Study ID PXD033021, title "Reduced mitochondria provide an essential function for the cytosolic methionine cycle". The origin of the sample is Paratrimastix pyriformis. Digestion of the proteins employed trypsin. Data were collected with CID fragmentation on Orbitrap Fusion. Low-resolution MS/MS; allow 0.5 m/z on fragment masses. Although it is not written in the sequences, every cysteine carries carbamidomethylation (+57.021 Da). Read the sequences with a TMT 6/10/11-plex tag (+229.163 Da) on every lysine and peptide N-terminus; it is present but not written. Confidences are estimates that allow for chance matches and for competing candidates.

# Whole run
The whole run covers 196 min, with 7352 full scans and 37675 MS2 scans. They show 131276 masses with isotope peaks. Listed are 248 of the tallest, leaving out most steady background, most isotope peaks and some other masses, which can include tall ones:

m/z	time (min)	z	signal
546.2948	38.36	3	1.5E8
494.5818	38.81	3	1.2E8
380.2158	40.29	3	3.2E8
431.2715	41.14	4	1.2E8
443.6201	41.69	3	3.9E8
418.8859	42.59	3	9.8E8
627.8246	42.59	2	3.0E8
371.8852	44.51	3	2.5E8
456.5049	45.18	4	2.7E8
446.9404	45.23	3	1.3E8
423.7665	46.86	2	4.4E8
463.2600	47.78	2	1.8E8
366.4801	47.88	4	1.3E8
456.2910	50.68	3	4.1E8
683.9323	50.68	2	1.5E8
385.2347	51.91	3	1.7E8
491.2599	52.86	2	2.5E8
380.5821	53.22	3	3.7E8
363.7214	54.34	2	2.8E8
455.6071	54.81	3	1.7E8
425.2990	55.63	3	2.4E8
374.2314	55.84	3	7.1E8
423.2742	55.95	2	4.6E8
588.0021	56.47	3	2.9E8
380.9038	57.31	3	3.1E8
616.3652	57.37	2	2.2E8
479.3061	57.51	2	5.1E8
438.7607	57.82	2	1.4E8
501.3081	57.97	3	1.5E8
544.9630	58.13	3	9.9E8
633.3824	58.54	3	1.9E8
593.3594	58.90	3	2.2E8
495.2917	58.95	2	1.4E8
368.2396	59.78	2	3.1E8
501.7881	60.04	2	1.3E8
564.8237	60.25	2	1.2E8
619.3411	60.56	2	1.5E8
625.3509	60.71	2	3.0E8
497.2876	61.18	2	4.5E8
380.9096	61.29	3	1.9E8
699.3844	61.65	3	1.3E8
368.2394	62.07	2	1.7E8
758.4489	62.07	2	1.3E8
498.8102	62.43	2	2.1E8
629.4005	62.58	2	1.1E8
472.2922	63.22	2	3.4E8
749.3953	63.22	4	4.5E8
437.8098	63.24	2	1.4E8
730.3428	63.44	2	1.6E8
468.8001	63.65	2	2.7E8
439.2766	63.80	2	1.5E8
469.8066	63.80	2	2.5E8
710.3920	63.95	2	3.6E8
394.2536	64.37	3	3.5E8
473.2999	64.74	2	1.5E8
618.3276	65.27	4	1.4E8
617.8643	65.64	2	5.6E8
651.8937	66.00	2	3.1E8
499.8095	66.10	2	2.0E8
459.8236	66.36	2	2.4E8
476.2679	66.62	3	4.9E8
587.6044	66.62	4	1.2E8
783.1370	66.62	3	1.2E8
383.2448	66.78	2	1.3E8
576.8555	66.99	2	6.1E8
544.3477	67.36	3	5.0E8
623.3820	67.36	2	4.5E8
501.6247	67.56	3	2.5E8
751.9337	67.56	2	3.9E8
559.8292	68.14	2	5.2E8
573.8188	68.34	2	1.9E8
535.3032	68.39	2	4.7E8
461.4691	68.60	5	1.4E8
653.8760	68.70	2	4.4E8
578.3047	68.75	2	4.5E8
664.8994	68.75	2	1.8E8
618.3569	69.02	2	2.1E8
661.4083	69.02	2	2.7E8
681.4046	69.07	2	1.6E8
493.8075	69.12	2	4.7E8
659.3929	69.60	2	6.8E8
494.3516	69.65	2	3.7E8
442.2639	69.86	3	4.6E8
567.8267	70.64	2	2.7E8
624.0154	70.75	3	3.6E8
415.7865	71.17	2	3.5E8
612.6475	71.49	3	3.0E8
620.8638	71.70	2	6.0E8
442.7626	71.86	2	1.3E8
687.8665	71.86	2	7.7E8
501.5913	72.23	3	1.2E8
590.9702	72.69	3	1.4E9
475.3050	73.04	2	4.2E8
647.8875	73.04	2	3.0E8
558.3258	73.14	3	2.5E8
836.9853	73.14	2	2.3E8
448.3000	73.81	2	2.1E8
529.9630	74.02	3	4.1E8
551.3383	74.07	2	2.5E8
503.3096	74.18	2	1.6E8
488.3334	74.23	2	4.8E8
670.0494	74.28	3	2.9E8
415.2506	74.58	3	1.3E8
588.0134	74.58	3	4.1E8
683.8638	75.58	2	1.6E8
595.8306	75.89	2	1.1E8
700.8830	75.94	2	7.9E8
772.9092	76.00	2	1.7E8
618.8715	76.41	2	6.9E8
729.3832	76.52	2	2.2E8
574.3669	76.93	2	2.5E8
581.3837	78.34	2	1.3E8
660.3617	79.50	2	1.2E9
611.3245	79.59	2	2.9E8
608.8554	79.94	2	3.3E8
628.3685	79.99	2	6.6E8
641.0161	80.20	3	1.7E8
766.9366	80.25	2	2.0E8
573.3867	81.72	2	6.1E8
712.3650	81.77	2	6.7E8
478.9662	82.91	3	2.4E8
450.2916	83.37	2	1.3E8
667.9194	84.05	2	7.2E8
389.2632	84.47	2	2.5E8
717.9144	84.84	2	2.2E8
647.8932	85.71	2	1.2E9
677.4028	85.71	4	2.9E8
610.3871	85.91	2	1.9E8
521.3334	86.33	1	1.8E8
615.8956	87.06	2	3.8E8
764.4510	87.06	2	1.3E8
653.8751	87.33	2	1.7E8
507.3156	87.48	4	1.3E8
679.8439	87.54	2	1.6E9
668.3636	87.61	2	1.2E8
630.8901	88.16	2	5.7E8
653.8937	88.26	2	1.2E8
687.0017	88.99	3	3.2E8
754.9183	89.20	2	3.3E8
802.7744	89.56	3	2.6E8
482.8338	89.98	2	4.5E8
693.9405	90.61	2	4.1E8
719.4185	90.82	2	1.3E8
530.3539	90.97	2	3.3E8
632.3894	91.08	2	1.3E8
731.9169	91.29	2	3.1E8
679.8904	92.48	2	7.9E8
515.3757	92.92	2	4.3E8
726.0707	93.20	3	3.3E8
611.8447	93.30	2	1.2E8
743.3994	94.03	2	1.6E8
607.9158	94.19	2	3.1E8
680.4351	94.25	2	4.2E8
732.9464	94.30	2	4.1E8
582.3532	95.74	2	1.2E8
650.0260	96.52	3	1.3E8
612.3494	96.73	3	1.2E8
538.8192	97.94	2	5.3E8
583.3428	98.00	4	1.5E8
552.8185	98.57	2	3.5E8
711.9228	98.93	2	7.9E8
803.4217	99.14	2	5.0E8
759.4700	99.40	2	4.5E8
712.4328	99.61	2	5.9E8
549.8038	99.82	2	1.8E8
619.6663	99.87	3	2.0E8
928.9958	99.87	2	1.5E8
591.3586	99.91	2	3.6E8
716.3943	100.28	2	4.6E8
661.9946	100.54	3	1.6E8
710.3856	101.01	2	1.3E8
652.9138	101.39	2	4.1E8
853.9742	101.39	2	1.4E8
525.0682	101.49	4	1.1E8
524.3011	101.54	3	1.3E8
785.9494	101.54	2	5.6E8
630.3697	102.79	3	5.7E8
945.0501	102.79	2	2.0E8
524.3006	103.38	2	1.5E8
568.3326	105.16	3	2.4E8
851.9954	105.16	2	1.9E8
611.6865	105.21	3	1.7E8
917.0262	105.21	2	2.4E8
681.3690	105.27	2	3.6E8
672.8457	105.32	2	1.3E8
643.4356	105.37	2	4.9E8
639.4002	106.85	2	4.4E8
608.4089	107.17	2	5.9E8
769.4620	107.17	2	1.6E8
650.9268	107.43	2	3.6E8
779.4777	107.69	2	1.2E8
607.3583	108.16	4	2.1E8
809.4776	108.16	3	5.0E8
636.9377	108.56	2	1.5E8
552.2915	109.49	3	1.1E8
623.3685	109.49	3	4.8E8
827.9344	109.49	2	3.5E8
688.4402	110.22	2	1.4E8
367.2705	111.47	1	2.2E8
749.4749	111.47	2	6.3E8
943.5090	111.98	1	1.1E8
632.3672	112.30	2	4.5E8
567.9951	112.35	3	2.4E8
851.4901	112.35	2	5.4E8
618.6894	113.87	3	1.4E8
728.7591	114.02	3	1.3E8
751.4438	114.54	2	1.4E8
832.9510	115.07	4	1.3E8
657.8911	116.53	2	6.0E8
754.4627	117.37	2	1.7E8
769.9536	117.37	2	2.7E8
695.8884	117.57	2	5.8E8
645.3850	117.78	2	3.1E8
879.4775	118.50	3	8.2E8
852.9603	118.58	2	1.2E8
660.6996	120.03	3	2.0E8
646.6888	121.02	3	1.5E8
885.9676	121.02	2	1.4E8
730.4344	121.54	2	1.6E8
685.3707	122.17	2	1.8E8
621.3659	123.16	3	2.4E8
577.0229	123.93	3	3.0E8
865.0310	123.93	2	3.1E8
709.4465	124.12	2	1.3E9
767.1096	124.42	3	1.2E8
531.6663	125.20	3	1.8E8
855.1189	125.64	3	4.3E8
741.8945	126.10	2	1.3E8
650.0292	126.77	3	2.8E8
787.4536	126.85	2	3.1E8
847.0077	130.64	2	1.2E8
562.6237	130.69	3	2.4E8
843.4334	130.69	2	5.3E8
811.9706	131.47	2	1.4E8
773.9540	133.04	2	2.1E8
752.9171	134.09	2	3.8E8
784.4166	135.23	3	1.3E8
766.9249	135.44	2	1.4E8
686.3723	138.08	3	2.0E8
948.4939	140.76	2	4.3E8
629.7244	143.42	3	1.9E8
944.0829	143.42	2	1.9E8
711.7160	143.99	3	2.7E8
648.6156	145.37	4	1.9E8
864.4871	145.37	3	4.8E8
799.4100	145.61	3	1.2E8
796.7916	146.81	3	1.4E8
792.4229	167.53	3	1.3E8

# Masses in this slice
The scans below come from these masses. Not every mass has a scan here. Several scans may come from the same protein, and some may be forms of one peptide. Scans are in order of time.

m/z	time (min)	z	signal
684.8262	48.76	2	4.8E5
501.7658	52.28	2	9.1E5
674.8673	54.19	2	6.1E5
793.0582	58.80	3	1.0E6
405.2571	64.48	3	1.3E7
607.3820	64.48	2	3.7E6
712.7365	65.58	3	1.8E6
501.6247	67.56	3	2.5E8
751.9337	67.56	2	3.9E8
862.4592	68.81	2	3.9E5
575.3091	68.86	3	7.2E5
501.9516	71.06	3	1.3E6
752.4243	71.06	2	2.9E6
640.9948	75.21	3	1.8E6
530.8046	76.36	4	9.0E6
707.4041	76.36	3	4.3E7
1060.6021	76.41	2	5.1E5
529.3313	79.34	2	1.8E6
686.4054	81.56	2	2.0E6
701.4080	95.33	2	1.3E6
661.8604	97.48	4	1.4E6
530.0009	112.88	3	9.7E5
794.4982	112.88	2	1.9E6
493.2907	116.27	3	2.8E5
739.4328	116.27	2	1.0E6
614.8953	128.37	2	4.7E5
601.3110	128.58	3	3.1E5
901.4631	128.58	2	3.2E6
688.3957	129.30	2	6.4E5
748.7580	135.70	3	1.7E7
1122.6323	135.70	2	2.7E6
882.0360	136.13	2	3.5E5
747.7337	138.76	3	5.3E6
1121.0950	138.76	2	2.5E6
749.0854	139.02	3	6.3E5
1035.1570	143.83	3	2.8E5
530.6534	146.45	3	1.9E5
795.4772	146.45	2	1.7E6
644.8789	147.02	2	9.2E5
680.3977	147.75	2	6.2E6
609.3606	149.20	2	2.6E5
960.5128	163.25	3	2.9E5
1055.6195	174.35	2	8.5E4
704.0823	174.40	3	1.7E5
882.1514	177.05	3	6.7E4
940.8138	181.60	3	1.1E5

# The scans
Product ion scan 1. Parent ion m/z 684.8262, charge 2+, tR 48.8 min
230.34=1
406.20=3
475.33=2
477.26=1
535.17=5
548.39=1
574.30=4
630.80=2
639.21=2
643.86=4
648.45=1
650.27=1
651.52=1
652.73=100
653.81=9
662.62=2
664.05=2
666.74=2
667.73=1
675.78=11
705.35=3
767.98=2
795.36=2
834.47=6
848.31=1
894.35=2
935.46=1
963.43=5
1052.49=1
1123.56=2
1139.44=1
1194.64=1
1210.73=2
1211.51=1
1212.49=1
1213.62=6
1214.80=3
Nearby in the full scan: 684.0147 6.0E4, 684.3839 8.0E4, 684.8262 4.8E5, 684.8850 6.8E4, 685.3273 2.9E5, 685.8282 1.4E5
Interpreted peaks: 406.20 is y3 +CAR, 535.17 is y4 +E, 894.35 is y7 +VME, 475.33 is b3 +SGT, 574.30 is b4 +V, 705.35 is b5 +M, 834.47 is b6 +E, 963.43 is b7 +E, 675.78 is precursor-H2O++
Interpretation: SGTVMEECAR
Probability: 0.99
From: Transformation/transcription domain-associated protein (PAPYR_1892, A0ABQ8URJ0)

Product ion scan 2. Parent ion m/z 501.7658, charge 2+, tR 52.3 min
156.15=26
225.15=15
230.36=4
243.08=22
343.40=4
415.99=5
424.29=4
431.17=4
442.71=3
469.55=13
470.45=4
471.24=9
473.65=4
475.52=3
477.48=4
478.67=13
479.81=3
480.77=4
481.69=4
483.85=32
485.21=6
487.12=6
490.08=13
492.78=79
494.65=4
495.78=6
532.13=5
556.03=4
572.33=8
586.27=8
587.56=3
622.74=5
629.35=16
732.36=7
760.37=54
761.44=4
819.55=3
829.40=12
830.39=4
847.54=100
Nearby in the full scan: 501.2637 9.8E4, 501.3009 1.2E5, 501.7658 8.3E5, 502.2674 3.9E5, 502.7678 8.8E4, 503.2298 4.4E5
Interpreted peaks: 156.15 is y1 +H, 243.08 is y2 +S, 431.17 is y4 +GM, 532.13 is y5 +T, 471.24 is b2 +LQ, 572.33 is b3 +T, 629.35 is b4 +G, 760.37 is b5 +M, 847.54 is b6 +S, 225.15 is y2-H2O, 829.40 is b6-H2O, 732.36 is a5, 492.78 is precursor-H2O++, 761.44 is b5 M+1
Interpretation: LQTGMSH
Probability: 0.99
From: 60S ribosomal protein L10 (PAPYR_5334, A0ABQ8UHV8)

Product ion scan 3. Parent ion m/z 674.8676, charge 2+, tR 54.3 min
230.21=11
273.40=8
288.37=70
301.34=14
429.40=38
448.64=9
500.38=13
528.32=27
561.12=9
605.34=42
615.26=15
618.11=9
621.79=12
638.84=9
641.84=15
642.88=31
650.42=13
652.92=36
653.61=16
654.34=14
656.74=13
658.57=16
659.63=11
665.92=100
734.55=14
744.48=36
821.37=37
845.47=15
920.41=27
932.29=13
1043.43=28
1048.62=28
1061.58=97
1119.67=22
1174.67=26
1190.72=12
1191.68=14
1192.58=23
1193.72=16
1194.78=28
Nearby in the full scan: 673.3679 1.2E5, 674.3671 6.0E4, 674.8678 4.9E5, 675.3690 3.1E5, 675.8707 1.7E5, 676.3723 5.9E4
Interpreted peaks: 288.37 is y2 +LR, 605.34 is y5 +TSE, 734.55 is y6 +E, 821.37 is y7 +S, 920.41 is y8 +V, 1048.62 is y9 +Q, 301.34 is b1 +A, 429.40 is b2 +Q, 528.32 is b3 +V, 615.26 is b4 +S, 744.48 is b5 +E, 845.47 is b6 +T, 932.29 is b7 +S, 1061.58 is b8 +E, 1174.67 is b9 +L, 1043.43 is b8-H2O, 273.40 is a1, 500.38 is a3, 665.92 is precursor-H2O++
Interpretation: AQVSETSELR
Probability: 0.99
From: Uncharacterized protein (PAPYR_5656, A0ABQ8UJS7)

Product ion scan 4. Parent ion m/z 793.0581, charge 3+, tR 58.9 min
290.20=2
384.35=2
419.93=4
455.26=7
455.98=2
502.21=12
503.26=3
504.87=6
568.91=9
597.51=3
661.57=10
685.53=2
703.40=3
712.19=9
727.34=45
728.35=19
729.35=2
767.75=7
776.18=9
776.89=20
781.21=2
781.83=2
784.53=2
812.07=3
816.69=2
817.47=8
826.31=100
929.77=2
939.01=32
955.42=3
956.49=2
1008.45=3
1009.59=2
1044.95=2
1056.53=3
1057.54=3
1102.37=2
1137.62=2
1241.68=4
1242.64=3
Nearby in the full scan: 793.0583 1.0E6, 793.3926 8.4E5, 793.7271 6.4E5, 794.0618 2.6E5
Interpreted peaks: 290.20 is y2 +DR, 502.21 is y4 +PD, 727.34 is y6 +PQ, 826.31 is y7 +V, 955.42 is y8 +E, 1056.53 is y9 +T, 1241.68 is y11 +GQ, 384.35 is b5++, 419.93 is b6++ +A, 455.26 is b7++ +A, 1008.45 is b8 +V, 504.87 is b8++, 568.91 is b9++ +Q, 597.51 is b10++ +G, 661.57 is b11++ +Q, 712.19 is b12++ +T, 776.18 is b13++ +E, 1102.37 is b19++, 503.26 is y4 M+1, 728.35 is y6 M+1, 956.49 is y8 M+1, 1009.59 is b8 M+1
Interpretation: EAHAEAAVQGQTEVPQPDDR
Probability: 0.99
From: Ubiquitin carboxyl-terminal hydrolase (PAPYR_158, A0ABQ8UVM1)

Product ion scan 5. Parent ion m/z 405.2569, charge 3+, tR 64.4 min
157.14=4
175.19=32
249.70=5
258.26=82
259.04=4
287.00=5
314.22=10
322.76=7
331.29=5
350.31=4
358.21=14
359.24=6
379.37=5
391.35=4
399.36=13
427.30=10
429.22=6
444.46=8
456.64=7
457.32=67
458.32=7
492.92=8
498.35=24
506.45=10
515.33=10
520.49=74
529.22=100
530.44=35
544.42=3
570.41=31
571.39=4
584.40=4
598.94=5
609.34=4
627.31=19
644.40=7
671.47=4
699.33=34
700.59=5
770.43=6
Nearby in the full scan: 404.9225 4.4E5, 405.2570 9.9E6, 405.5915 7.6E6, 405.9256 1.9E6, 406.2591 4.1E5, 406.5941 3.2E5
Interpreted peaks: 175.19 is y1 +R, 331.29 is y2 +R, 444.46 is y3 +L, 515.33 is y4 +A, 258.26 is y4++, 644.40 is y5 +E, 322.76 is y5++, 379.37 is y6++ +I, 358.21 is b2 +GA, 457.32 is b3 +V, 570.41 is b4 +I, 699.33 is b5 +E, 350.31 is b5++, 770.43 is b6 +A, 520.49 is b8++ +LR, 157.14 is y1-H2O, 427.30 is y3-NH3, 498.35 is y4-NH3, 627.31 is y5-NH3, 399.36 is precursor-H2O+++, 458.32 is b3 M+1, 571.39 is b4 M+1
Interpretation: GAVIEALRR
Probability: 0.99
From: 60S ribosomal protein L10 (PAPYR_5334, A0ABQ8UHV8)

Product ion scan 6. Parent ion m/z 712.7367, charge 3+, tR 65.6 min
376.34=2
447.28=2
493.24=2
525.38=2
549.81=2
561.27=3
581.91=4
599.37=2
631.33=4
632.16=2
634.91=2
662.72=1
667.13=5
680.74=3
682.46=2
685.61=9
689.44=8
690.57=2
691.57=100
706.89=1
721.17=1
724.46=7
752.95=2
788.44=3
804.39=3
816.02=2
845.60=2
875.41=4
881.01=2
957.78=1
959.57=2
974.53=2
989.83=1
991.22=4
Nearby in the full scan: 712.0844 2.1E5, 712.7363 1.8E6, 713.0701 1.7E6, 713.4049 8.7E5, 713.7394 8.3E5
Interpreted peaks: 561.27 is y3 +NAK, 689.44 is y5 +GA, 804.39 is y6 +D, 875.41 is y7 +A, 974.53 is y8 +V, 525.38 is b5++, 631.33 is b7++ +IV, 667.13 is b8++ +A, 724.46 is b9++ +D, 788.44 is b11++ +GA, 690.57 is y5 M+1
Interpretation: M(ox)EKGEIVADGANAK
Probability: 0.99
From: 60S ribosomal protein L10 (PAPYR_5334, A0ABQ8UHV8)

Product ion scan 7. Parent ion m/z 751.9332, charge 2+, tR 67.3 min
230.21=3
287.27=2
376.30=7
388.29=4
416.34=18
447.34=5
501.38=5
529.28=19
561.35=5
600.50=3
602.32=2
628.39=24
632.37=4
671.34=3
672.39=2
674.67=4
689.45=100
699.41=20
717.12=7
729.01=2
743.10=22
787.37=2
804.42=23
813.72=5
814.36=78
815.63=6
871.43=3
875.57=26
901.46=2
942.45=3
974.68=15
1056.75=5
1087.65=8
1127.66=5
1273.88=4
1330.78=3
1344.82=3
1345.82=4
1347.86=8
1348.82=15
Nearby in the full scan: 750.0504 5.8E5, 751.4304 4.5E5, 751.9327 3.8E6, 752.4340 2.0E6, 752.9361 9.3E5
Compared with scan 6, the neutral mass is about 633.34 Da lighter. Recurring here: scan 6's y3, y5, y6, y7 and y8.
Interpreted peaks: 376.30 is y1 +K, 447.34 is y2 +A, 561.35 is y3 +N, 632.37 is y4 +A, 689.45 is y5 +G, 804.42 is y6 +D, 875.57 is y7 +A, 974.68 is y8 +V, 1087.65 is y9 +I, 287.27 is b1 +G, 416.34 is b2 +E, 529.28 is b3 +I, 628.39 is b4 +V, 699.41 is b5 +A, 814.36 is b6 +D, 871.43 is b7 +G, 942.45 is b8 +A, 1056.75 is b9 +N, 1127.66 is b10 +A, 787.37 is y6-NH3, 388.29 is a2, 501.38 is a3, 600.50 is a4, 743.10 is precursor-H2O++
Interpretation: GEIVADGANAK
Probability: 0.99
From: 60S ribosomal protein L10 (PAPYR_5334, A0ABQ8UHV8)

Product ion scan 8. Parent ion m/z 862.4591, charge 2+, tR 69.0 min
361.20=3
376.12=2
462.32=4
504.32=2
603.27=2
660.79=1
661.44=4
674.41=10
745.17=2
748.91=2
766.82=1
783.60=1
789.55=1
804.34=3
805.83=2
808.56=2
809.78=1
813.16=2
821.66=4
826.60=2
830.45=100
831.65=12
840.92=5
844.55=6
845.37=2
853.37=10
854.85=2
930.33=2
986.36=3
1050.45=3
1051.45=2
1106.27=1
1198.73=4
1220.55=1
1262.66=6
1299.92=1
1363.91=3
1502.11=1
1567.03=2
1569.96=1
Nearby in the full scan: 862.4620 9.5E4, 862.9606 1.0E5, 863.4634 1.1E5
Interpreted peaks: 504.32 is y2 +QK, 674.41 is y4 +AV, 1262.66 is y9, 361.20 is b1 +M, 462.32 is b2 +T, 1050.45 is b7, 1220.55 is b9 +AV, 853.37 is precursor-H2O++, 1051.45 is b7 M+1
Interpretation: MTPQM(ox)TDAVQK
Probability: 0.99
From: Uncharacterized protein (PAPYR_6386, A0ABQ8UGT3)

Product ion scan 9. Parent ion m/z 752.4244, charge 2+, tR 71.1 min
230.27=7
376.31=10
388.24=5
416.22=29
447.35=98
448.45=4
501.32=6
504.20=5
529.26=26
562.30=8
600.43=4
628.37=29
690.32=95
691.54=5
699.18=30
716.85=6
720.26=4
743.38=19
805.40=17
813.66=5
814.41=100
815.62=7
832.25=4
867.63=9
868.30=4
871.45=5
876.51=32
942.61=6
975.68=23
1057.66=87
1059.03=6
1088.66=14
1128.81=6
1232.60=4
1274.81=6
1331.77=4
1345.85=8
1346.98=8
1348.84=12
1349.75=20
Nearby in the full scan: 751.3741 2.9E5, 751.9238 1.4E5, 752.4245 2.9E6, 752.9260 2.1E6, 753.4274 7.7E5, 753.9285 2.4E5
Compared with scan 7, this peptide measures about 0.98 Da heavier. Shared peaks include scan 7's b3, b4, b5, b6, b7, b8, y1 and y2.
Interpreted peaks: 376.31 is y1 +K, 447.35 is y2 +A, 562.30 is y3 +N(deam), 690.32 is y5 +GA, 805.40 is y6 +D, 876.51 is y7 +A, 975.68 is y8 +V, 1088.66 is y9 +I, 416.22 is b2 +GE, 529.26 is b3 +I, 628.37 is b4 +V, 699.18 is b5 +A, 814.41 is b6 +D, 871.45 is b7 +G, 942.61 is b8 +A, 1057.66 is b9 +N(deam), 388.24 is a2, 501.32 is a3, 743.38 is precursor-H2O++, 448.45 is y2 M+1
Interpretation: GEIVADGAN(deam)AK
Probability: 0.99
From: 60S ribosomal protein L10 (PAPYR_5334, A0ABQ8UHV8)

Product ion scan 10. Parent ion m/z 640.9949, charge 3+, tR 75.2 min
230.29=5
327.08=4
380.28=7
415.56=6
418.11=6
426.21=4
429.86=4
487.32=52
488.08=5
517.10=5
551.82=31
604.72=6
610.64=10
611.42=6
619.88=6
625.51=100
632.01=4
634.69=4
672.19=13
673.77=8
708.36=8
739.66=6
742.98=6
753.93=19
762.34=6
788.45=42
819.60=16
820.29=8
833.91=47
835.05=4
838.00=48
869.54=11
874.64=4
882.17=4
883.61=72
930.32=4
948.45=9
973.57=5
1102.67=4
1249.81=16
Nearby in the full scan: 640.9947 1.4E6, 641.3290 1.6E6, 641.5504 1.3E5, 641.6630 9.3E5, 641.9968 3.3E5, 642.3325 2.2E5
Interpreted peaks: 672.19 is y5, 819.60 is y6 +F, 948.45 is y7 +E, 380.28 is b3++ +KAT, 429.86 is b4++ +V, 973.57 is b5 +D, 487.32 is b5++, 1102.67 is b6 +E, 551.82 is b6++, 1249.81 is b7 +F, 625.51 is b7++, 753.93 is b9++ +PC, 833.91 is b10++ +C, 883.61 is b11++ +V, 874.64 is b11-H2O++
Interpretation: KATVDEFPCCVH
Probability: 0.99
From: 60S ribosomal protein L10 (PAPYR_5334, A0ABQ8UHV8)

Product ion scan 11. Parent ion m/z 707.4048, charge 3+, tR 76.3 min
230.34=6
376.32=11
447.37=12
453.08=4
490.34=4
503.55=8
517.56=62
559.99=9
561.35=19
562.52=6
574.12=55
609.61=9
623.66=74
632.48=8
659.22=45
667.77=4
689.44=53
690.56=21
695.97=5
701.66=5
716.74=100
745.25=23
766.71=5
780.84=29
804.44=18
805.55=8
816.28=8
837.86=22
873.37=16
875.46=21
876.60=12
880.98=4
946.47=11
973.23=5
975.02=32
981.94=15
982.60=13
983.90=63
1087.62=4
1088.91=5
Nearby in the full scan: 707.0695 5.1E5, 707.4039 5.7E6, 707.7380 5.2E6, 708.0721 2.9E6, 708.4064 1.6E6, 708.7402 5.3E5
Compared with scan 6, the neutral mass is about 16.00 Da lighter. Shared peaks include that scan's y3, y5, y6 and y7. Shifted by that mass, divided by the ion's charge: scan 6's b5++ to 517.56, b7++ to 623.66, b8++ to 659.22, b9++ to 716.74, b11++ to 780.84.
Interpreted peaks: 376.32 is y1 +K, 447.37 is y2 +A, 561.35 is y3 +N, 632.48 is y4 +A, 689.44 is y5 +G, 804.44 is y6 +D, 875.46 is y7 +A, 1087.62 is y9 +IV, 816.28 is y12++ +KGE, 880.98 is y13++ +E, 490.34 is b2 +ME, 453.08 is b4++ +KG, 517.56 is b5++ +E, 574.12 is b6++ +I, 623.66 is b7++ +V, 659.22 is b8++ +A, 716.74 is b9++ +D, 745.25 is b10++ +G, 780.84 is b11++ +A, 837.86 is b12++ +N, 873.37 is b13++ +A, 701.66 is precursor-H2O+++, 562.52 is y3 M+1, 690.56 is y5 M+1, 805.55 is y6 M+1
Interpretation: MEKGEIVADGANAK
Probability: 0.99
From: 60S ribosomal protein L10 (PAPYR_5334, A0ABQ8UHV8)

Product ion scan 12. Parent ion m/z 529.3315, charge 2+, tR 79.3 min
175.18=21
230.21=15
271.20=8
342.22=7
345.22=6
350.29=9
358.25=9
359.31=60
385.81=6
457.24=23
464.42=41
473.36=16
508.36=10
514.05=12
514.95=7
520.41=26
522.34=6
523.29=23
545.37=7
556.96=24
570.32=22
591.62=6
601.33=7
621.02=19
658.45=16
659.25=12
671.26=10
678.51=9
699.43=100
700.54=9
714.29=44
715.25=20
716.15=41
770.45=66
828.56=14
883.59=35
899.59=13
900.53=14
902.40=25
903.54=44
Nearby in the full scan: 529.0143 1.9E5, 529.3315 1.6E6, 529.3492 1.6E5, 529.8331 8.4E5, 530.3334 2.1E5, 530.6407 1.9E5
Relative to scan 5, this peptide measures about 156.10 Da lighter. Shared peaks include that scan's b2, b3, b4, b5, b6 and y1. Moved by the same mass: scan 5's y4 to 359.31 (y3 here).
Interpreted peaks: 175.18 is y1 +R, 359.31 is y3 +AL, 601.33 is y5 +IE, 358.25 is b2 +GA, 457.24 is b3 +V, 570.32 is b4 +I, 699.43 is b5 +E, 770.45 is b6 +A, 883.59 is b7 +L, 271.20 is y2-NH3, 342.22 is y3-NH3, 520.41 is precursor-H2O++
Interpretation: GAVIEALR
Probability: 0.99
From: 60S ribosomal protein L10 (PAPYR_5334, A0ABQ8UHV8)

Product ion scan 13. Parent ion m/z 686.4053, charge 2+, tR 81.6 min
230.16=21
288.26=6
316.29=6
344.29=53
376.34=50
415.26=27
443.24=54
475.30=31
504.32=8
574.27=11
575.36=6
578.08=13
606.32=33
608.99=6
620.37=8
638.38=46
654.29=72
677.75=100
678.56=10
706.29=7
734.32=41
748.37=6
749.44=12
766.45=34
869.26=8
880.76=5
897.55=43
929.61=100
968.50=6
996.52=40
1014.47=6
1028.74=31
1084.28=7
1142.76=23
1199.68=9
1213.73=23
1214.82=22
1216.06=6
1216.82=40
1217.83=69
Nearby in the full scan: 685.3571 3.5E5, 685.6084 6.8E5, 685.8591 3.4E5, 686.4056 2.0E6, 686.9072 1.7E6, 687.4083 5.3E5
Interpreted peaks: 376.34 is y1 +K, 475.30 is y2 +V, 638.38 is y3 +Y, 766.45 is y4 +Q, 929.61 is y5 +Y, 1028.74 is y6 +V, 344.29 is b1 +N, 443.24 is b2 +V, 606.32 is b3 +Y, 734.32 is b4 +Q, 897.55 is b5 +Y, 996.52 is b6 +V, 620.37 is y3-H2O, 748.37 is y4-H2O, 749.44 is y4-NH3, 316.29 is a1, 415.26 is a2, 578.08 is a3, 706.29 is a4, 968.50 is a6, 677.75 is precursor-H2O++
Interpretation: NVYQYVK
Probability: 0.99
From: Ribosomal protein L34e (PAPYR_1275, A0ABQ8USI9)

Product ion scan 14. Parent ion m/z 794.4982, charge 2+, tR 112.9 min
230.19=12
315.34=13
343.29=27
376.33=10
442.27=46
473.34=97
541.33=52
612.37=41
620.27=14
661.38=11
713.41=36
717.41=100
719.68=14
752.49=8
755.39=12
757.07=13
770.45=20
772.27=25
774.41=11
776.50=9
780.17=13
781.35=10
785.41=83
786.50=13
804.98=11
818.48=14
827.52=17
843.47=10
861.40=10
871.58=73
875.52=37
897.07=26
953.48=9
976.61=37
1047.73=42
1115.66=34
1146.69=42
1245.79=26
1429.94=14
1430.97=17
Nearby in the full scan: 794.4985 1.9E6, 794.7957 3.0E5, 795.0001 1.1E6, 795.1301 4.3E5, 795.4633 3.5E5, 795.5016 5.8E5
Interpreted peaks: 376.33 is y1 +K, 473.34 is y2 +P, 620.27 is y3 +F, 717.41 is y4 +P, 818.48 is y5 +T, 875.52 is y6 +G, 976.61 is y7 +T, 1047.73 is y8 +A, 1146.69 is y9 +V, 1245.79 is y10 +V, 343.29 is b1 +L, 442.27 is b2 +V, 541.33 is b3 +V, 612.37 is b4 +A, 713.41 is b5 +T, 770.45 is b6 +G, 871.58 is b7 +T, 1115.66 is b9 +PF, 752.49 is b6-H2O, 315.34 is a1, 785.41 is precursor-H2O++
Interpretation: LVVATGTPFPK
Probability: 0.99
From: Rubisco LSMT substrate-binding domain-containing protein (PAPYR_4681, A0ABQ8UNT8)

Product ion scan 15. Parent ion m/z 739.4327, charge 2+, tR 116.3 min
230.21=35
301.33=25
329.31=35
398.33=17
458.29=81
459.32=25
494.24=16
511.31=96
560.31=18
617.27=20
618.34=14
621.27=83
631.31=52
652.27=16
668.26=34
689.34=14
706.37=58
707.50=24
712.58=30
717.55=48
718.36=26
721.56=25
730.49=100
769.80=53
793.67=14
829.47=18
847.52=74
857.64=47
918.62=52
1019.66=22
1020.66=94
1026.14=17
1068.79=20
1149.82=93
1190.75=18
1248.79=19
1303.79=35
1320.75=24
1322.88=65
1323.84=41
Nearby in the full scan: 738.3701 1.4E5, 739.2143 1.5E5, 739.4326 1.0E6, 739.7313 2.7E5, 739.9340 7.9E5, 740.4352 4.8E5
Interpreted peaks: 459.32 is y4, 560.31 is y5 +T, 631.31 is y6 +A, 857.64 is y8 +LL, 1020.66 is y9 +Y, 1149.82 is y10 +E, 329.31 is b1 +V, 458.29 is b2 +E, 621.27 is b3 +Y, 847.52 is b5 +LL, 918.62 is b6 +A, 1019.66 is b7 +T, 1190.75 is b9 +GN, 1303.79 is b10 +L, 829.47 is b5-H2O, 301.33 is a1, 730.49 is precursor-H2O++
Interpretation: VEYLLATGNLR
Probability: 0.99
From: DNA-directed RNA polymerase (PAPYR_13496, A0ABQ8U6H2)

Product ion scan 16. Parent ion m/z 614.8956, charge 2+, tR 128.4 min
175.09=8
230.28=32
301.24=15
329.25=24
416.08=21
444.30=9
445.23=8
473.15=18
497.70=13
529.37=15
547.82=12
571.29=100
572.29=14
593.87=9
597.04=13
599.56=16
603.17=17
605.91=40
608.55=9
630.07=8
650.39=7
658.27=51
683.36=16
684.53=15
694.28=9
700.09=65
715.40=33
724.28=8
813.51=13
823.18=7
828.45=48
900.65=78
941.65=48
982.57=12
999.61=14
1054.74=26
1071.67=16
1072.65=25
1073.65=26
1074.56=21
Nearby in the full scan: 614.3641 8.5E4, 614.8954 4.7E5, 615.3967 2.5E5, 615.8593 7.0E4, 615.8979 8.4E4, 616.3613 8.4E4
Interpreted peaks: 175.09 is y1 +R, 571.29 is y5, 700.09 is y6 +E, 813.51 is y7 +L, 900.65 is y8 +S, 329.25 is b1 +V, 416.08 is b2 +S, 529.37 is b3 +L, 658.27 is b4 +E, 715.40 is b5 +G, 828.45 is b6 +L, 941.65 is b7 +L, 1054.74 is b8 +L, 683.36 is y6-NH3, 301.24 is a1, 605.91 is precursor-H2O++, 572.29 is y5 M+1
Interpretation: VSLEGLLLR
Probability: 0.99
From: Uncharacterized protein (PAPYR_8600, A0ABQ8UAA4)

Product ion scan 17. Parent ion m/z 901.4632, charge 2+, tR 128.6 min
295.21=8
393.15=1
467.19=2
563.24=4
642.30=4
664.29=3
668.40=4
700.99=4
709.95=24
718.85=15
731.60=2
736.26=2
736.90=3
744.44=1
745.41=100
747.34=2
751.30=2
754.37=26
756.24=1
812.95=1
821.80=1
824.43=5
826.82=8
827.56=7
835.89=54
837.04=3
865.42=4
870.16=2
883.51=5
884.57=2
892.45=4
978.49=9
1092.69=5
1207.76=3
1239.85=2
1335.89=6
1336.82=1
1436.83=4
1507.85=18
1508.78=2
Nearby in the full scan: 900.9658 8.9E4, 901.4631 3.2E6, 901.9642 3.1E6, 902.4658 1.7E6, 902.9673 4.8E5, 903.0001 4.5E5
Interpreted peaks: 295.21 is y2 +YL, 467.19 is y4 +TA, 824.43 is y7 +NDQ, 563.24 is b3 +YGL, 664.29 is b4 +T, 865.42 is b6 +SN, 978.49 is b7 +I, 1092.69 is b8 +N, 1207.76 is b9 +D, 1335.89 is b10 +Q, 1436.83 is b11 +T, 1507.85 is b12 +A, 892.45 is precursor-H2O++, 1336.82 is b10 M+1, 1508.78 is b12 M+1
Interpretation: YGLTSNINDQTAYL
Probability: 0.99
From: DOMON domain-containing protein (PAPYR_83, A0ABQ8UWN4)

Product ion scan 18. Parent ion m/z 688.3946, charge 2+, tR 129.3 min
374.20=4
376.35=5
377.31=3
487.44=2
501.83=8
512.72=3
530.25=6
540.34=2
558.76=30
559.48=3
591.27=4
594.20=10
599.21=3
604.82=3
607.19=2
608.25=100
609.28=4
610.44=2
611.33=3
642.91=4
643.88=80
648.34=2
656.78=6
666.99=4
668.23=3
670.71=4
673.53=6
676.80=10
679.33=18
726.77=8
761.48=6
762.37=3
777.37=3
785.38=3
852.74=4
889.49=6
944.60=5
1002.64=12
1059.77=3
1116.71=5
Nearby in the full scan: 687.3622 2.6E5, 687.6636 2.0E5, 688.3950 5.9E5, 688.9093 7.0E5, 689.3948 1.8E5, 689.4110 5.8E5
Interpreted peaks: 374.20 is y5, 487.44 is y6 +I, 558.76 is y7 +A, 785.38 is y10 +GLG, 591.27 is b3 +M(ox)TL, 648.34 is b4 +G, 761.48 is b5 +L, 889.49 is b7 +GA, 1002.64 is b8 +I, 1059.77 is b9 +G, 1116.71 is b10 +G, 540.34 is y7-H2O, 679.33 is precursor-H2O++, 762.37 is b5 M+1
Interpretation: M(ox)TLGLGAIGGVAA
Probability: 0.99
From: DOMON domain-containing protein (PAPYR_83, A0ABQ8UWN4)

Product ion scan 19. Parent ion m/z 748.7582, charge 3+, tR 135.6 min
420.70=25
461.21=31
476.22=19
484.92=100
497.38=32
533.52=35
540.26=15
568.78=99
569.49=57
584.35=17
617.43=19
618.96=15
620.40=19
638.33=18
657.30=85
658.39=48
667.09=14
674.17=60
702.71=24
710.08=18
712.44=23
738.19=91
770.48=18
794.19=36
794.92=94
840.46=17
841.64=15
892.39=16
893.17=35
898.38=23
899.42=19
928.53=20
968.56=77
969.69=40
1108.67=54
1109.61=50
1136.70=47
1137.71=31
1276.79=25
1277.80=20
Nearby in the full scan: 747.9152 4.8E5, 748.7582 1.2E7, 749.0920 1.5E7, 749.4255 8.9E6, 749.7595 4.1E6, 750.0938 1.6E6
Interpreted peaks: 461.21 is y5, 657.30 is y7 +PV, 770.48 is y8 +L, 898.38 is y10 +GA, 1108.67 is y12 +PI, 1276.79 is y14 +PA, 497.38 is b3 +GPL, 584.35 is b4 +S, 712.44 is b5 +Q, 840.46 is b6 +Q, 968.56 is b7 +Q, 1136.70 is b9 +PA, 617.43 is b10++ +P, 674.17 is b11++ +I, 702.71 is b12++ +G, 738.19 is b13++ +A, 794.92 is b14++ +L, 892.39 is b16++ +PV, 928.53 is b17++ +A, 658.39 is y7 M+1, 969.69 is b7 M+1, 1137.71 is b9 M+1, 1277.80 is y14 M+1
Interpretation: GPLSQQQPAPIGALPVAGSQV
Probability: 0.99
From: Uncharacterized protein (PAPYR_6386, A0ABQ8UGT3)

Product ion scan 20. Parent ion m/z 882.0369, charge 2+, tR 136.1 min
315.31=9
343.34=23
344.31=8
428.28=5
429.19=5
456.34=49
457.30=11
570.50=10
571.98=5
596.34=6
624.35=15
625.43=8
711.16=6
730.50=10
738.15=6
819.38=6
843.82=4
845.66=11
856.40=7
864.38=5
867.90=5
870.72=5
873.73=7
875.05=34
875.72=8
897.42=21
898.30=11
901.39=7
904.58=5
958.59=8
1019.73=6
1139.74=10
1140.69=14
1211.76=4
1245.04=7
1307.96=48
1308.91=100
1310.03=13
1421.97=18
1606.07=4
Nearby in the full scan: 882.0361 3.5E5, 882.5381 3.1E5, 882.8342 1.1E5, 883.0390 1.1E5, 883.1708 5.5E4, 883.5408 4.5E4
Interpreted peaks: 1139.74 is y10, 570.50 is y10++, 1307.96 is y12 +PA, 711.16 is y13++ +I, 343.34 is b1 +L, 456.34 is b2 +I, 624.35 is b4 +PA, 315.31 is a1, 428.28 is a2, 596.34 is a4, 1019.73 is a8, 457.30 is b2 M+1, 625.43 is b4 M+1
Interpretation: LIPAPPQTLLESVR
Probability: 0.30
From: Tim44-like domain-containing protein (PAPYR_7077, A0ABQ8UE10), if the peptide is right

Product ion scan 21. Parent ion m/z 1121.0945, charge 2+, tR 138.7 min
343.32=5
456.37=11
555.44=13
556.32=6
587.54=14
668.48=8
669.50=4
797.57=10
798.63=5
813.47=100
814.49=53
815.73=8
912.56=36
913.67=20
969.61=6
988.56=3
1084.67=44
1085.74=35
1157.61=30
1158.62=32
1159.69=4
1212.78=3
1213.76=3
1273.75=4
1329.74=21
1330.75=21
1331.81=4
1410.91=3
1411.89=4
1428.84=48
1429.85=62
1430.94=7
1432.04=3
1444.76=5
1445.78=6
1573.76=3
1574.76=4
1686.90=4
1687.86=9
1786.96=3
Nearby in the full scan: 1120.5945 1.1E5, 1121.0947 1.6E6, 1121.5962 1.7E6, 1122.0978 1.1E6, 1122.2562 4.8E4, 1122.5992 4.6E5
Interpreted peaks: 587.54 is y5, 813.47 is y7 +PE, 1157.61 is y11, 1329.74 is y13 +GN(deam), 1444.76 is y14 +D, 1573.76 is y15 +E, 1686.90 is y16 +L, 343.32 is b1 +L, 456.37 is b2 +L, 555.44 is b3 +V, 668.48 is b4 +L, 797.57 is b5 +E, 912.56 is b6 +D, 969.61 is b7 +G, 1084.67 is b8 +N(deam), 1212.78 is b10 +GA, 1428.84 is b12 +TD, 1410.91 is b12-H2O, 1411.89 is b12-NH3, 556.32 is b3 M+1, 669.50 is b4 M+1, 798.63 is b5 M+1, 814.49 is y7 M+1, 913.67 is b6 M+1, 1085.74 is b8 M+1, 1330.75 is y13 M+1, 1445.78 is y14 M+1
Interpretation: LLVLEDGN(deam)GATDPEALEVR
Probability: 0.99
From: DOMON domain-containing protein (PAPYR_83, A0ABQ8UWN4)

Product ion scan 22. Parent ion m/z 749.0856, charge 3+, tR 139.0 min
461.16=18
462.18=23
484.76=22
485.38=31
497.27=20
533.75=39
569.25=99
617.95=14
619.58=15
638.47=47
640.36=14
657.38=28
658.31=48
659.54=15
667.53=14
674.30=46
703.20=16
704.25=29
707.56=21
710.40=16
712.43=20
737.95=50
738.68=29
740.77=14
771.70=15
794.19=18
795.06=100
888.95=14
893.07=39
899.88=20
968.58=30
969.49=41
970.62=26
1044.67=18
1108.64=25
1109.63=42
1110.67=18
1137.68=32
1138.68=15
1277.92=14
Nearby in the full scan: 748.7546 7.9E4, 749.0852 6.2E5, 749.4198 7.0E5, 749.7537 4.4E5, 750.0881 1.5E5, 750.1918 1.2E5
Interpreted peaks: 461.16 is y5, 657.38 is y7 +PV, 1108.64 is y12, 497.27 is b3 +GPL, 712.43 is b5 +SQ, 969.49 is b7 +QQ(deam), 485.38 is b7++, 1137.68 is b9 +PA, 617.95 is b10++ +P, 674.30 is b11++ +I, 703.20 is b12++ +G, 738.68 is b13++ +A, 795.06 is b14++ +L, 893.07 is b16++ +PV, 640.36 is y7-NH3, 1109.63 is a9, 970.62 is b7 M+1, 1138.68 is b9 M+1
Interpretation: GPLSQQQ(deam)PAPIGALPVAGSQV
Probability: 0.45
Next best: GPLSQQ(deam)QPAPIGALPVAGSQV - 0.35
From: Uncharacterized protein (PAPYR_6386, A0ABQ8UGT3)

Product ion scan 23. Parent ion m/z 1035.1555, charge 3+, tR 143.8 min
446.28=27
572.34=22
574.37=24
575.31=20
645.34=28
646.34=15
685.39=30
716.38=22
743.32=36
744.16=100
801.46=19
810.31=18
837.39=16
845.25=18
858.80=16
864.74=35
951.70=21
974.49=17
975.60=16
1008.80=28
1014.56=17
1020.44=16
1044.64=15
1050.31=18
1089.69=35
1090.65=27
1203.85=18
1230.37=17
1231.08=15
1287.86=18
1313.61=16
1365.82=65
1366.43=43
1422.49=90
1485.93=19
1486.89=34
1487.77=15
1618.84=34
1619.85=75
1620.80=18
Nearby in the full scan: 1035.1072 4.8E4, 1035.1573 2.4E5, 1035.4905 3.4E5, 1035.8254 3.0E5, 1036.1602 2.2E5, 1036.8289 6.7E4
Interpreted peaks: 446.28 is y4, 574.37 is y5 +Q, 645.34 is y6 +A, 716.38 is y7 +A, 845.25 is y8 +E, 974.49 is y9 +E, 1089.69 is y10 +D, 1485.93 is y13 +PWL, 743.32 is y13++, 572.34 is b4, 685.39 is b5 +L, 1287.86 is b11, 1618.84 is b14 +SDE, 810.31 is b14++, 858.80 is b15++ +P, 951.70 is b16++ +W, 1230.37 is b21++, 646.34 is y6 M+1, 1090.65 is y10 M+1
Interpretation: SAALLGDDADESDEPWLDEEAAQALSR
Probability: 0.90
From: Serine/threonine-protein phosphatase (PAPYR_6496, A0ABQ8UF97)

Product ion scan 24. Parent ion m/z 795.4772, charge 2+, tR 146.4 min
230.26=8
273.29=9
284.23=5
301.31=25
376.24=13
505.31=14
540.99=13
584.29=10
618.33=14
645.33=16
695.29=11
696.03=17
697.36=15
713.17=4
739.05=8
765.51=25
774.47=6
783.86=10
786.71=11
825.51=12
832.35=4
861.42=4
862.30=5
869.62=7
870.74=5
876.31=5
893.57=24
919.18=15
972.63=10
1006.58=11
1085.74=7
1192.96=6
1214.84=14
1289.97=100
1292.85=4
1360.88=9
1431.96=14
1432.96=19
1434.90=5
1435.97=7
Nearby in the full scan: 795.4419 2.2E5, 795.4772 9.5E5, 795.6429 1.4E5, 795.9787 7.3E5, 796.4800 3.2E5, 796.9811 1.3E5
Interpreted peaks: 376.24 is y1 +K, 505.31 is y2 +E, 618.33 is y3 +L, 765.51 is y4 +F, 893.57 is y5 +Q, 1006.58 is y6 +L, 1192.96 is y7 +W, 1289.97 is y8 +P, 645.33 is y8++, 301.31 is b1 +A, 584.29 is b3 +PW, 697.36 is b4 +L, 825.51 is b5 +Q, 972.63 is b6 +F, 1085.74 is b7 +L, 1214.84 is b8 +E, 273.29 is a1, 786.71 is precursor-H2O++
Interpretation: APWLQFLEK
Probability: 0.99
From: Rubisco LSMT substrate-binding domain-containing protein (PAPYR_4681, A0ABQ8UNT8)

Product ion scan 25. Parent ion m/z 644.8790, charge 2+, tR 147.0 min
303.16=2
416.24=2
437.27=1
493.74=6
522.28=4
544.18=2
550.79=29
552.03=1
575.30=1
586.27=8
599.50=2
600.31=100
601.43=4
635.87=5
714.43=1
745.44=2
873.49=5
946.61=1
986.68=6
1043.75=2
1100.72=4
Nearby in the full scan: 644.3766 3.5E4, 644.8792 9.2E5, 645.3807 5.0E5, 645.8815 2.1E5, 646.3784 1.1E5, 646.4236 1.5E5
Interpreted peaks: 303.16 is y4, 416.24 is y5 +I, 575.30 is b3 +MTL, 745.44 is b5 +GL, 873.49 is b7 +GA, 986.68 is b8 +I, 1100.72 is b10 +GG, 635.87 is precursor-H2O++
Interpretation: MTLGLGAIGGVA
Probability: 0.90
From: DOMON domain-containing protein (PAPYR_83, A0ABQ8UWN4)

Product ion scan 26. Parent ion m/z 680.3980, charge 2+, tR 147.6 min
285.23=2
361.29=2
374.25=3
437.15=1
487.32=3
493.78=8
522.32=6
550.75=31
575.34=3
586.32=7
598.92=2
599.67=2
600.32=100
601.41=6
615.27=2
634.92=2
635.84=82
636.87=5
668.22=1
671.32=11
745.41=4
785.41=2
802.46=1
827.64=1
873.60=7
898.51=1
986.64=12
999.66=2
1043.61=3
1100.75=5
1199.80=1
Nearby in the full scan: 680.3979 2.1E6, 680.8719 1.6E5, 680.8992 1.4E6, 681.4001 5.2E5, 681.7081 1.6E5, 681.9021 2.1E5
Compared with scan 18, this peptide measures about 15.99 Da lighter. The peaks in common include that scan's y5, y6 and y10. Shifted by that mass: that scan's b3 to 575.34, b5 to 745.41, b7 to 873.60, b8 to 986.64, b9 to 1043.61.
Interpreted peaks: 374.25 is y5, 487.32 is y6 +I, 785.41 is y10, 999.66 is y12 +TL, 361.29 is b1 +M, 575.34 is b3 +TL, 745.41 is b5 +GL, 802.46 is b6 +G, 873.60 is b7 +A, 986.64 is b8 +I, 1043.61 is b9 +G, 1100.75 is b10 +G, 1199.80 is b11 +V, 671.32 is precursor-H2O++
Interpretation: MTLGLGAIGGVAA
Probability: 0.90
From: DOMON domain-containing protein (PAPYR_83, A0ABQ8UWN4)

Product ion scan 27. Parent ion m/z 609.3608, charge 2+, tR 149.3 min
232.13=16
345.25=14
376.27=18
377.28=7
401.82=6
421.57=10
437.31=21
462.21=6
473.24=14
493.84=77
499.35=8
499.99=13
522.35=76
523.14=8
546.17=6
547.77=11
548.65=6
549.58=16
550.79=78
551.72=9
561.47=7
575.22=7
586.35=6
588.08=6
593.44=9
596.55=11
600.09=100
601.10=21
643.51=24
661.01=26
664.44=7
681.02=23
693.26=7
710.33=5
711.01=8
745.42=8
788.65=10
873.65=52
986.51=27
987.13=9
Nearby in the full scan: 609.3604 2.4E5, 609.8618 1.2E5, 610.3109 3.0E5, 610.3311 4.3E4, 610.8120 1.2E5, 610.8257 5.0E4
Against scan 25, the neutral mass is about 71.04 Da lighter. Shared peaks include that scan's b3, b5, b7 and b8. Moved by the same mass: scan 25's y4 to 232.13 (y3 here), y5 to 345.25 (y4 here).
Interpreted peaks: 232.13 is y3 +GGV, 345.25 is y4 +I, 473.24 is y6 +GA, 586.35 is y7 +L, 643.51 is y8 +G, 462.21 is b2 +MT, 575.22 is b3 +L, 745.42 is b5 +GL, 873.65 is b7 +GA, 986.51 is b8 +I, 600.09 is precursor-H2O++
Interpretation: MTLGLGAIGGV
Probability: 0.99
From: DOMON domain-containing protein (PAPYR_83, A0ABQ8UWN4)

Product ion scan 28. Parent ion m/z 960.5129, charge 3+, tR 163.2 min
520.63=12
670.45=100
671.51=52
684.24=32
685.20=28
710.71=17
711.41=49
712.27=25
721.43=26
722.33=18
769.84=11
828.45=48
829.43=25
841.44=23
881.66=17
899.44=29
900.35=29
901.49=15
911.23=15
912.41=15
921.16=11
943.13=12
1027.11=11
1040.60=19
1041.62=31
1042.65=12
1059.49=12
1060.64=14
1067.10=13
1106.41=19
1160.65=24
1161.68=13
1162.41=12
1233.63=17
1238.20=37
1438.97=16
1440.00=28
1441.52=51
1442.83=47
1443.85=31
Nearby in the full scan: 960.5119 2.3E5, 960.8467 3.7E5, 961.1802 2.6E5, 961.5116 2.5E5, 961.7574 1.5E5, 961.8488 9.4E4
Interpreted peaks: 828.45 is y8, 899.44 is y9 +A, 1059.49 is y10 +C, 1160.65 is y11 +T, 721.43 is y14++ +PLA, 670.45 is b4, 1040.60 is b7 +PLC, 1438.97 is b11, 911.23 is b15++, 671.51 is b4 M+1, 829.43 is y8 M+1, 1161.68 is y11 M+1
Interpretation: DLLVPLCPTSLPLATCAPELDAAGR
Probability: 0.90
From: Transformation/transcription domain-associated protein (PAPYR_1892, A0ABQ8URJ0)

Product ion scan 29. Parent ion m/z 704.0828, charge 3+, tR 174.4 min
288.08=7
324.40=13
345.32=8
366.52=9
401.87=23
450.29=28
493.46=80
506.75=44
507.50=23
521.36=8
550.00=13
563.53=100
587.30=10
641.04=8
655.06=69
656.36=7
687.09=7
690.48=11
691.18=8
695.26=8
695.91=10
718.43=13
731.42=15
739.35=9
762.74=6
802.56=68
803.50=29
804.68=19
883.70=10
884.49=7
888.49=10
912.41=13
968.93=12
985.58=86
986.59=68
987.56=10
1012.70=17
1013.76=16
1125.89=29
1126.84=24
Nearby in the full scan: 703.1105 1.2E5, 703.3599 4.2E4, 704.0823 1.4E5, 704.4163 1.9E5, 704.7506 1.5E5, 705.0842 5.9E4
Interpreted peaks: 345.32 is y3 +GLR, 587.30 is y5 +EL, 718.43 is y6 +M, 888.49 is y8 +GL, 985.58 is y9 +P, 493.46 is y9++, 550.00 is y10++ +L, 655.06 is y12++ +PL, 690.48 is y13++ +A, 521.36 is b2 +YQ, 731.42 is b4 +PL, 802.56 is b5 +A, 401.87 is b5++, 450.29 is b6++ +P, 1012.70 is b7 +L, 506.75 is b7++, 563.53 is b8++ +L, 762.74 is b12++, 883.70 is b14++ +EL, 912.41 is b15++ +G, 968.93 is b16++ +L, 803.50 is b5 M+1, 986.59 is y9 M+1
Interpretation: YQPLAPLLPGLMELGLR
Probability: 0.99
From: Transformation/transcription domain-associated protein (PAPYR_1892, A0ABQ8URJ0)

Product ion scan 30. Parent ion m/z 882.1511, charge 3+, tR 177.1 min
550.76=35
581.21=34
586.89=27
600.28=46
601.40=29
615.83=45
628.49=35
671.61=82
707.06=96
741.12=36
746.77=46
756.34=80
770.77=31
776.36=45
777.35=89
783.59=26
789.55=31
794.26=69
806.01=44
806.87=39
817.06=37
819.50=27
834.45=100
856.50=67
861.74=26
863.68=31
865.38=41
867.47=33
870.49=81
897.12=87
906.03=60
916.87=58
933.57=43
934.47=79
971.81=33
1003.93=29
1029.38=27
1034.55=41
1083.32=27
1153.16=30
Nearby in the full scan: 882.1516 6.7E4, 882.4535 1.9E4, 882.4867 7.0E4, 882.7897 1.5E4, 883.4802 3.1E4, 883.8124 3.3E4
Interpreted peaks: 777.35 is y6, 834.45 is y7 +G, 933.57 is y8 +V, 1034.55 is y9 +T, 671.61 is b13++, 707.06 is b14++ +A, 806.01 is b16++ +VV, 856.50 is b17++ +T, 906.03 is b18++ +V, 934.47 is b19++ +G, 1083.32 is y23-H2O++
Interpretation: MTLGLGAIGGVAAAVVTVGDMQDIR
Probability: 0.60
From: DOMON domain-containing protein (PAPYR_83, A0ABQ8UWN4), if the peptide is right

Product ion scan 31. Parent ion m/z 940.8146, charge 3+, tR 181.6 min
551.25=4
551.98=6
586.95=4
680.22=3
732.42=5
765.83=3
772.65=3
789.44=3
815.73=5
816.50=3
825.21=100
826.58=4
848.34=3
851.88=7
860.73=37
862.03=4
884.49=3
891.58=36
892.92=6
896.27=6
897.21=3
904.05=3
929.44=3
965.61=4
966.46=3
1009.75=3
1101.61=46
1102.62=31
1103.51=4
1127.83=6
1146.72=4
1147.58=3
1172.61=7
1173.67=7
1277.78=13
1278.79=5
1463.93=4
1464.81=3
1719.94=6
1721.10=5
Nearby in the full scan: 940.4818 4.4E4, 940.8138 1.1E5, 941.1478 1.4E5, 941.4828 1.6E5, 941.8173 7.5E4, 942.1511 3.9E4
Interpreted peaks: 891.58 is y8, 1101.61 is y10 +PL, 1172.61 is y11 +A, 586.95 is y11++, 772.65 is y14++ +WNA, 884.49 is b6, 1146.72 is b8 +DF, 1277.78 is b9 +M, 1463.93 is b10 +W, 789.44 is b11++ +N, 825.21 is b12++ +A, 1719.94 is b13 +A, 860.73 is b13++, 965.61 is b15++ +PL, 1127.83 is b18++ +PNL, 1009.75 is y18-H2O++, 1102.62 is y10 M+1, 1147.58 is b8 M+1, 1173.67 is y11 M+1, 1278.79 is b9 M+1, 1464.81 is b10 M+1, 1721.10 is b13 M+1
Interpretation: LVLDDVDFMWNAAPLPNLGGDYR
Probability: 0.90
From: Alpha amylase domain protein (PAPYR_9735, A0ABQ8UBC4)

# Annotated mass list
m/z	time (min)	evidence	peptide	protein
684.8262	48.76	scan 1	SGTVMEECAR	Transformation/transcription domain-associated protein (A0ABQ8URJ0)
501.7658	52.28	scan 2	LQTGMSH	60S ribosomal protein L10 (A0ABQ8UHV8)
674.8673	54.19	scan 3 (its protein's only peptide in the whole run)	AQVSETSELR	Uncharacterized protein (A0ABQ8UJS7) (rests on one peptide)
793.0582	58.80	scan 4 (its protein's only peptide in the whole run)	EAHAEAAVQGQTEVPQPDDR	Ubiquitin carboxyl-terminal hydrolase (A0ABQ8UVM1) (rests on one peptide)
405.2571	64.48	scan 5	GAVIEALRR	60S ribosomal protein L10 (A0ABQ8UHV8)
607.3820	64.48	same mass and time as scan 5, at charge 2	GAVIEALRR	60S ribosomal protein L10 (A0ABQ8UHV8)
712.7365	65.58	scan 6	M(ox)EKGEIVADGANAK	60S ribosomal protein L10 (A0ABQ8UHV8)
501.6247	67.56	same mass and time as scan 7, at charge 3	GEIVADGANAK	60S ribosomal protein L10 (A0ABQ8UHV8)
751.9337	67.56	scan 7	GEIVADGANAK	60S ribosomal protein L10 (A0ABQ8UHV8)
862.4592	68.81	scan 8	MTPQM(ox)TDAVQK	Uncharacterized protein (A0ABQ8UGT3)
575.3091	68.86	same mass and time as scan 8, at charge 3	MTPQM(ox)TDAVQK	Uncharacterized protein (A0ABQ8UGT3)
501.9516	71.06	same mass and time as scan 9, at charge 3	GEIVADGAN(deam)AK	60S ribosomal protein L10 (A0ABQ8UHV8)
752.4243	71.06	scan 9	GEIVADGAN(deam)AK	60S ribosomal protein L10 (A0ABQ8UHV8)
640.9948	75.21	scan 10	KATVDEFPCCVH	60S ribosomal protein L10 (A0ABQ8UHV8)
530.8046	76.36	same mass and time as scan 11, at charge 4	MEKGEIVADGANAK	60S ribosomal protein L10 (A0ABQ8UHV8)
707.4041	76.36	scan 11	MEKGEIVADGANAK	60S ribosomal protein L10 (A0ABQ8UHV8)
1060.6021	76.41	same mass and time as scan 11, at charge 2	MEKGEIVADGANAK	60S ribosomal protein L10 (A0ABQ8UHV8)
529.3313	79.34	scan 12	GAVIEALR	60S ribosomal protein L10 (A0ABQ8UHV8)
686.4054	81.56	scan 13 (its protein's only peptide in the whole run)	NVYQYVK	Ribosomal protein L34e (A0ABQ8USI9) (rests on one peptide)
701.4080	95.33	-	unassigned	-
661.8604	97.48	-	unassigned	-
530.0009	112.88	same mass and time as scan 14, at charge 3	LVVATGTPFPK	Rubisco LSMT substrate-binding domain-containing protein (A0ABQ8UNT8)
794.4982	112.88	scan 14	LVVATGTPFPK	Rubisco LSMT substrate-binding domain-containing protein (A0ABQ8UNT8)
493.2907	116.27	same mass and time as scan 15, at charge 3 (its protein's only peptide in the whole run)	VEYLLATGNLR	DNA-directed RNA polymerase (A0ABQ8U6H2) (rests on one peptide)
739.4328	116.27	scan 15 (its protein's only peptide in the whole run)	VEYLLATGNLR	DNA-directed RNA polymerase (A0ABQ8U6H2) (rests on one peptide)
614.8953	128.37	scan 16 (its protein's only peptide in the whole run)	VSLEGLLLR	Uncharacterized protein (A0ABQ8UAA4) (rests on one peptide)
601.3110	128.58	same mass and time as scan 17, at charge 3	YGLTSNINDQTAYL	DOMON domain-containing protein (A0ABQ8UWN4)
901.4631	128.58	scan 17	YGLTSNINDQTAYL	DOMON domain-containing protein (A0ABQ8UWN4)
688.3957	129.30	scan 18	M(ox)TLGLGAIGGVAA	DOMON domain-containing protein (A0ABQ8UWN4)
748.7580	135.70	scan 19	GPLSQQQPAPIGALPVAGSQV	Uncharacterized protein (A0ABQ8UGT3)
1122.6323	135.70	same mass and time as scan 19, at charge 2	GPLSQQQPAPIGALPVAGSQV	Uncharacterized protein (A0ABQ8UGT3)
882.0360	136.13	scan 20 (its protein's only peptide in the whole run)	LIPAPPQTLLESVR (only a guess)	Tim44-like domain-containing protein (A0ABQ8UE10), if the peptide is right (rests on one peptide)
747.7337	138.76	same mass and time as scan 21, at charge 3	LLVLEDGN(deam)GATDPEALEVR	DOMON domain-containing protein (A0ABQ8UWN4)
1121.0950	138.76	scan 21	LLVLEDGN(deam)GATDPEALEVR	DOMON domain-containing protein (A0ABQ8UWN4)
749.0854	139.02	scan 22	GPLSQQQ(deam)PAPIGALPVAGSQV (site uncertain)	Uncharacterized protein (A0ABQ8UGT3)
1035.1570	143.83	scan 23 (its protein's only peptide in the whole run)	SAALLGDDADESDEPWLDEEAAQALSR	Serine/threonine-protein phosphatase (A0ABQ8UF97) (rests on one peptide)
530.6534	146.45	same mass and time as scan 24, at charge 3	APWLQFLEK	Rubisco LSMT substrate-binding domain-containing protein (A0ABQ8UNT8)
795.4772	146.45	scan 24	APWLQFLEK	Rubisco LSMT substrate-binding domain-containing protein (A0ABQ8UNT8)
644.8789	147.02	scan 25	MTLGLGAIGGVA	DOMON domain-containing protein (A0ABQ8UWN4)
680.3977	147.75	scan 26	MTLGLGAIGGVAA	DOMON domain-containing protein (A0ABQ8UWN4)
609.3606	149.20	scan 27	MTLGLGAIGGV	DOMON domain-containing protein (A0ABQ8UWN4)
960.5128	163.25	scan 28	DLLVPLCPTSLPLATCAPELDAAGR	Transformation/transcription domain-associated protein (A0ABQ8URJ0)
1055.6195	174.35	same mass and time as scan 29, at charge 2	YQPLAPLLPGLMELGLR	Transformation/transcription domain-associated protein (A0ABQ8URJ0)
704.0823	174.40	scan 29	YQPLAPLLPGLMELGLR	Transformation/transcription domain-associated protein (A0ABQ8URJ0)
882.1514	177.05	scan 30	MTLGLGAIGGVAAAVVTVGDMQDIR (uncertain)	DOMON domain-containing protein (A0ABQ8UWN4), if the peptide is right
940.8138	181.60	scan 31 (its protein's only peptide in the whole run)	LVLDDVDFMWNAAPLPNLGGDYR	Alpha amylase domain protein (A0ABQ8UBC4) (rests on one peptide)

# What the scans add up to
- Scans 1, 28 and 29: 3 peptides of Transformation/transcription domain-associated protein (PAPYR_1892, A0ABQ8URJ0). These scans cover residues 11-27, 1271-1280 and 1426-1450 of its 2279 residues.
- Scans 2, 5, 6, 7, 9, 10, 11 and 12: 6 peptides of 60S ribosomal protein L10 (PAPYR_5334, A0ABQ8UHV8). These scans cover residues 40-51, 111-117, 146-154 and 185-198 of its 218 residues.
- Scans 8, 19 and 22: 2 peptides of Uncharacterized protein (PAPYR_6386, A0ABQ8UGT3). These scans cover residues 128-138 and 143-163 of its 163 residues.
- Scans 14 and 24: 2 peptides of Rubisco LSMT substrate-binding domain-containing protein (PAPYR_4681, A0ABQ8UNT8). These scans cover residues 126-134 and 247-257 of its 434 residues.
- Scans 17, 18, 21, 25, 26 and 27: 5 peptides of DOMON domain-containing protein (PAPYR_83, A0ABQ8UWN4). These scans cover residues 76-88, 103-116 and 192-210 of its 278 residues. Scan 30 may belong here too.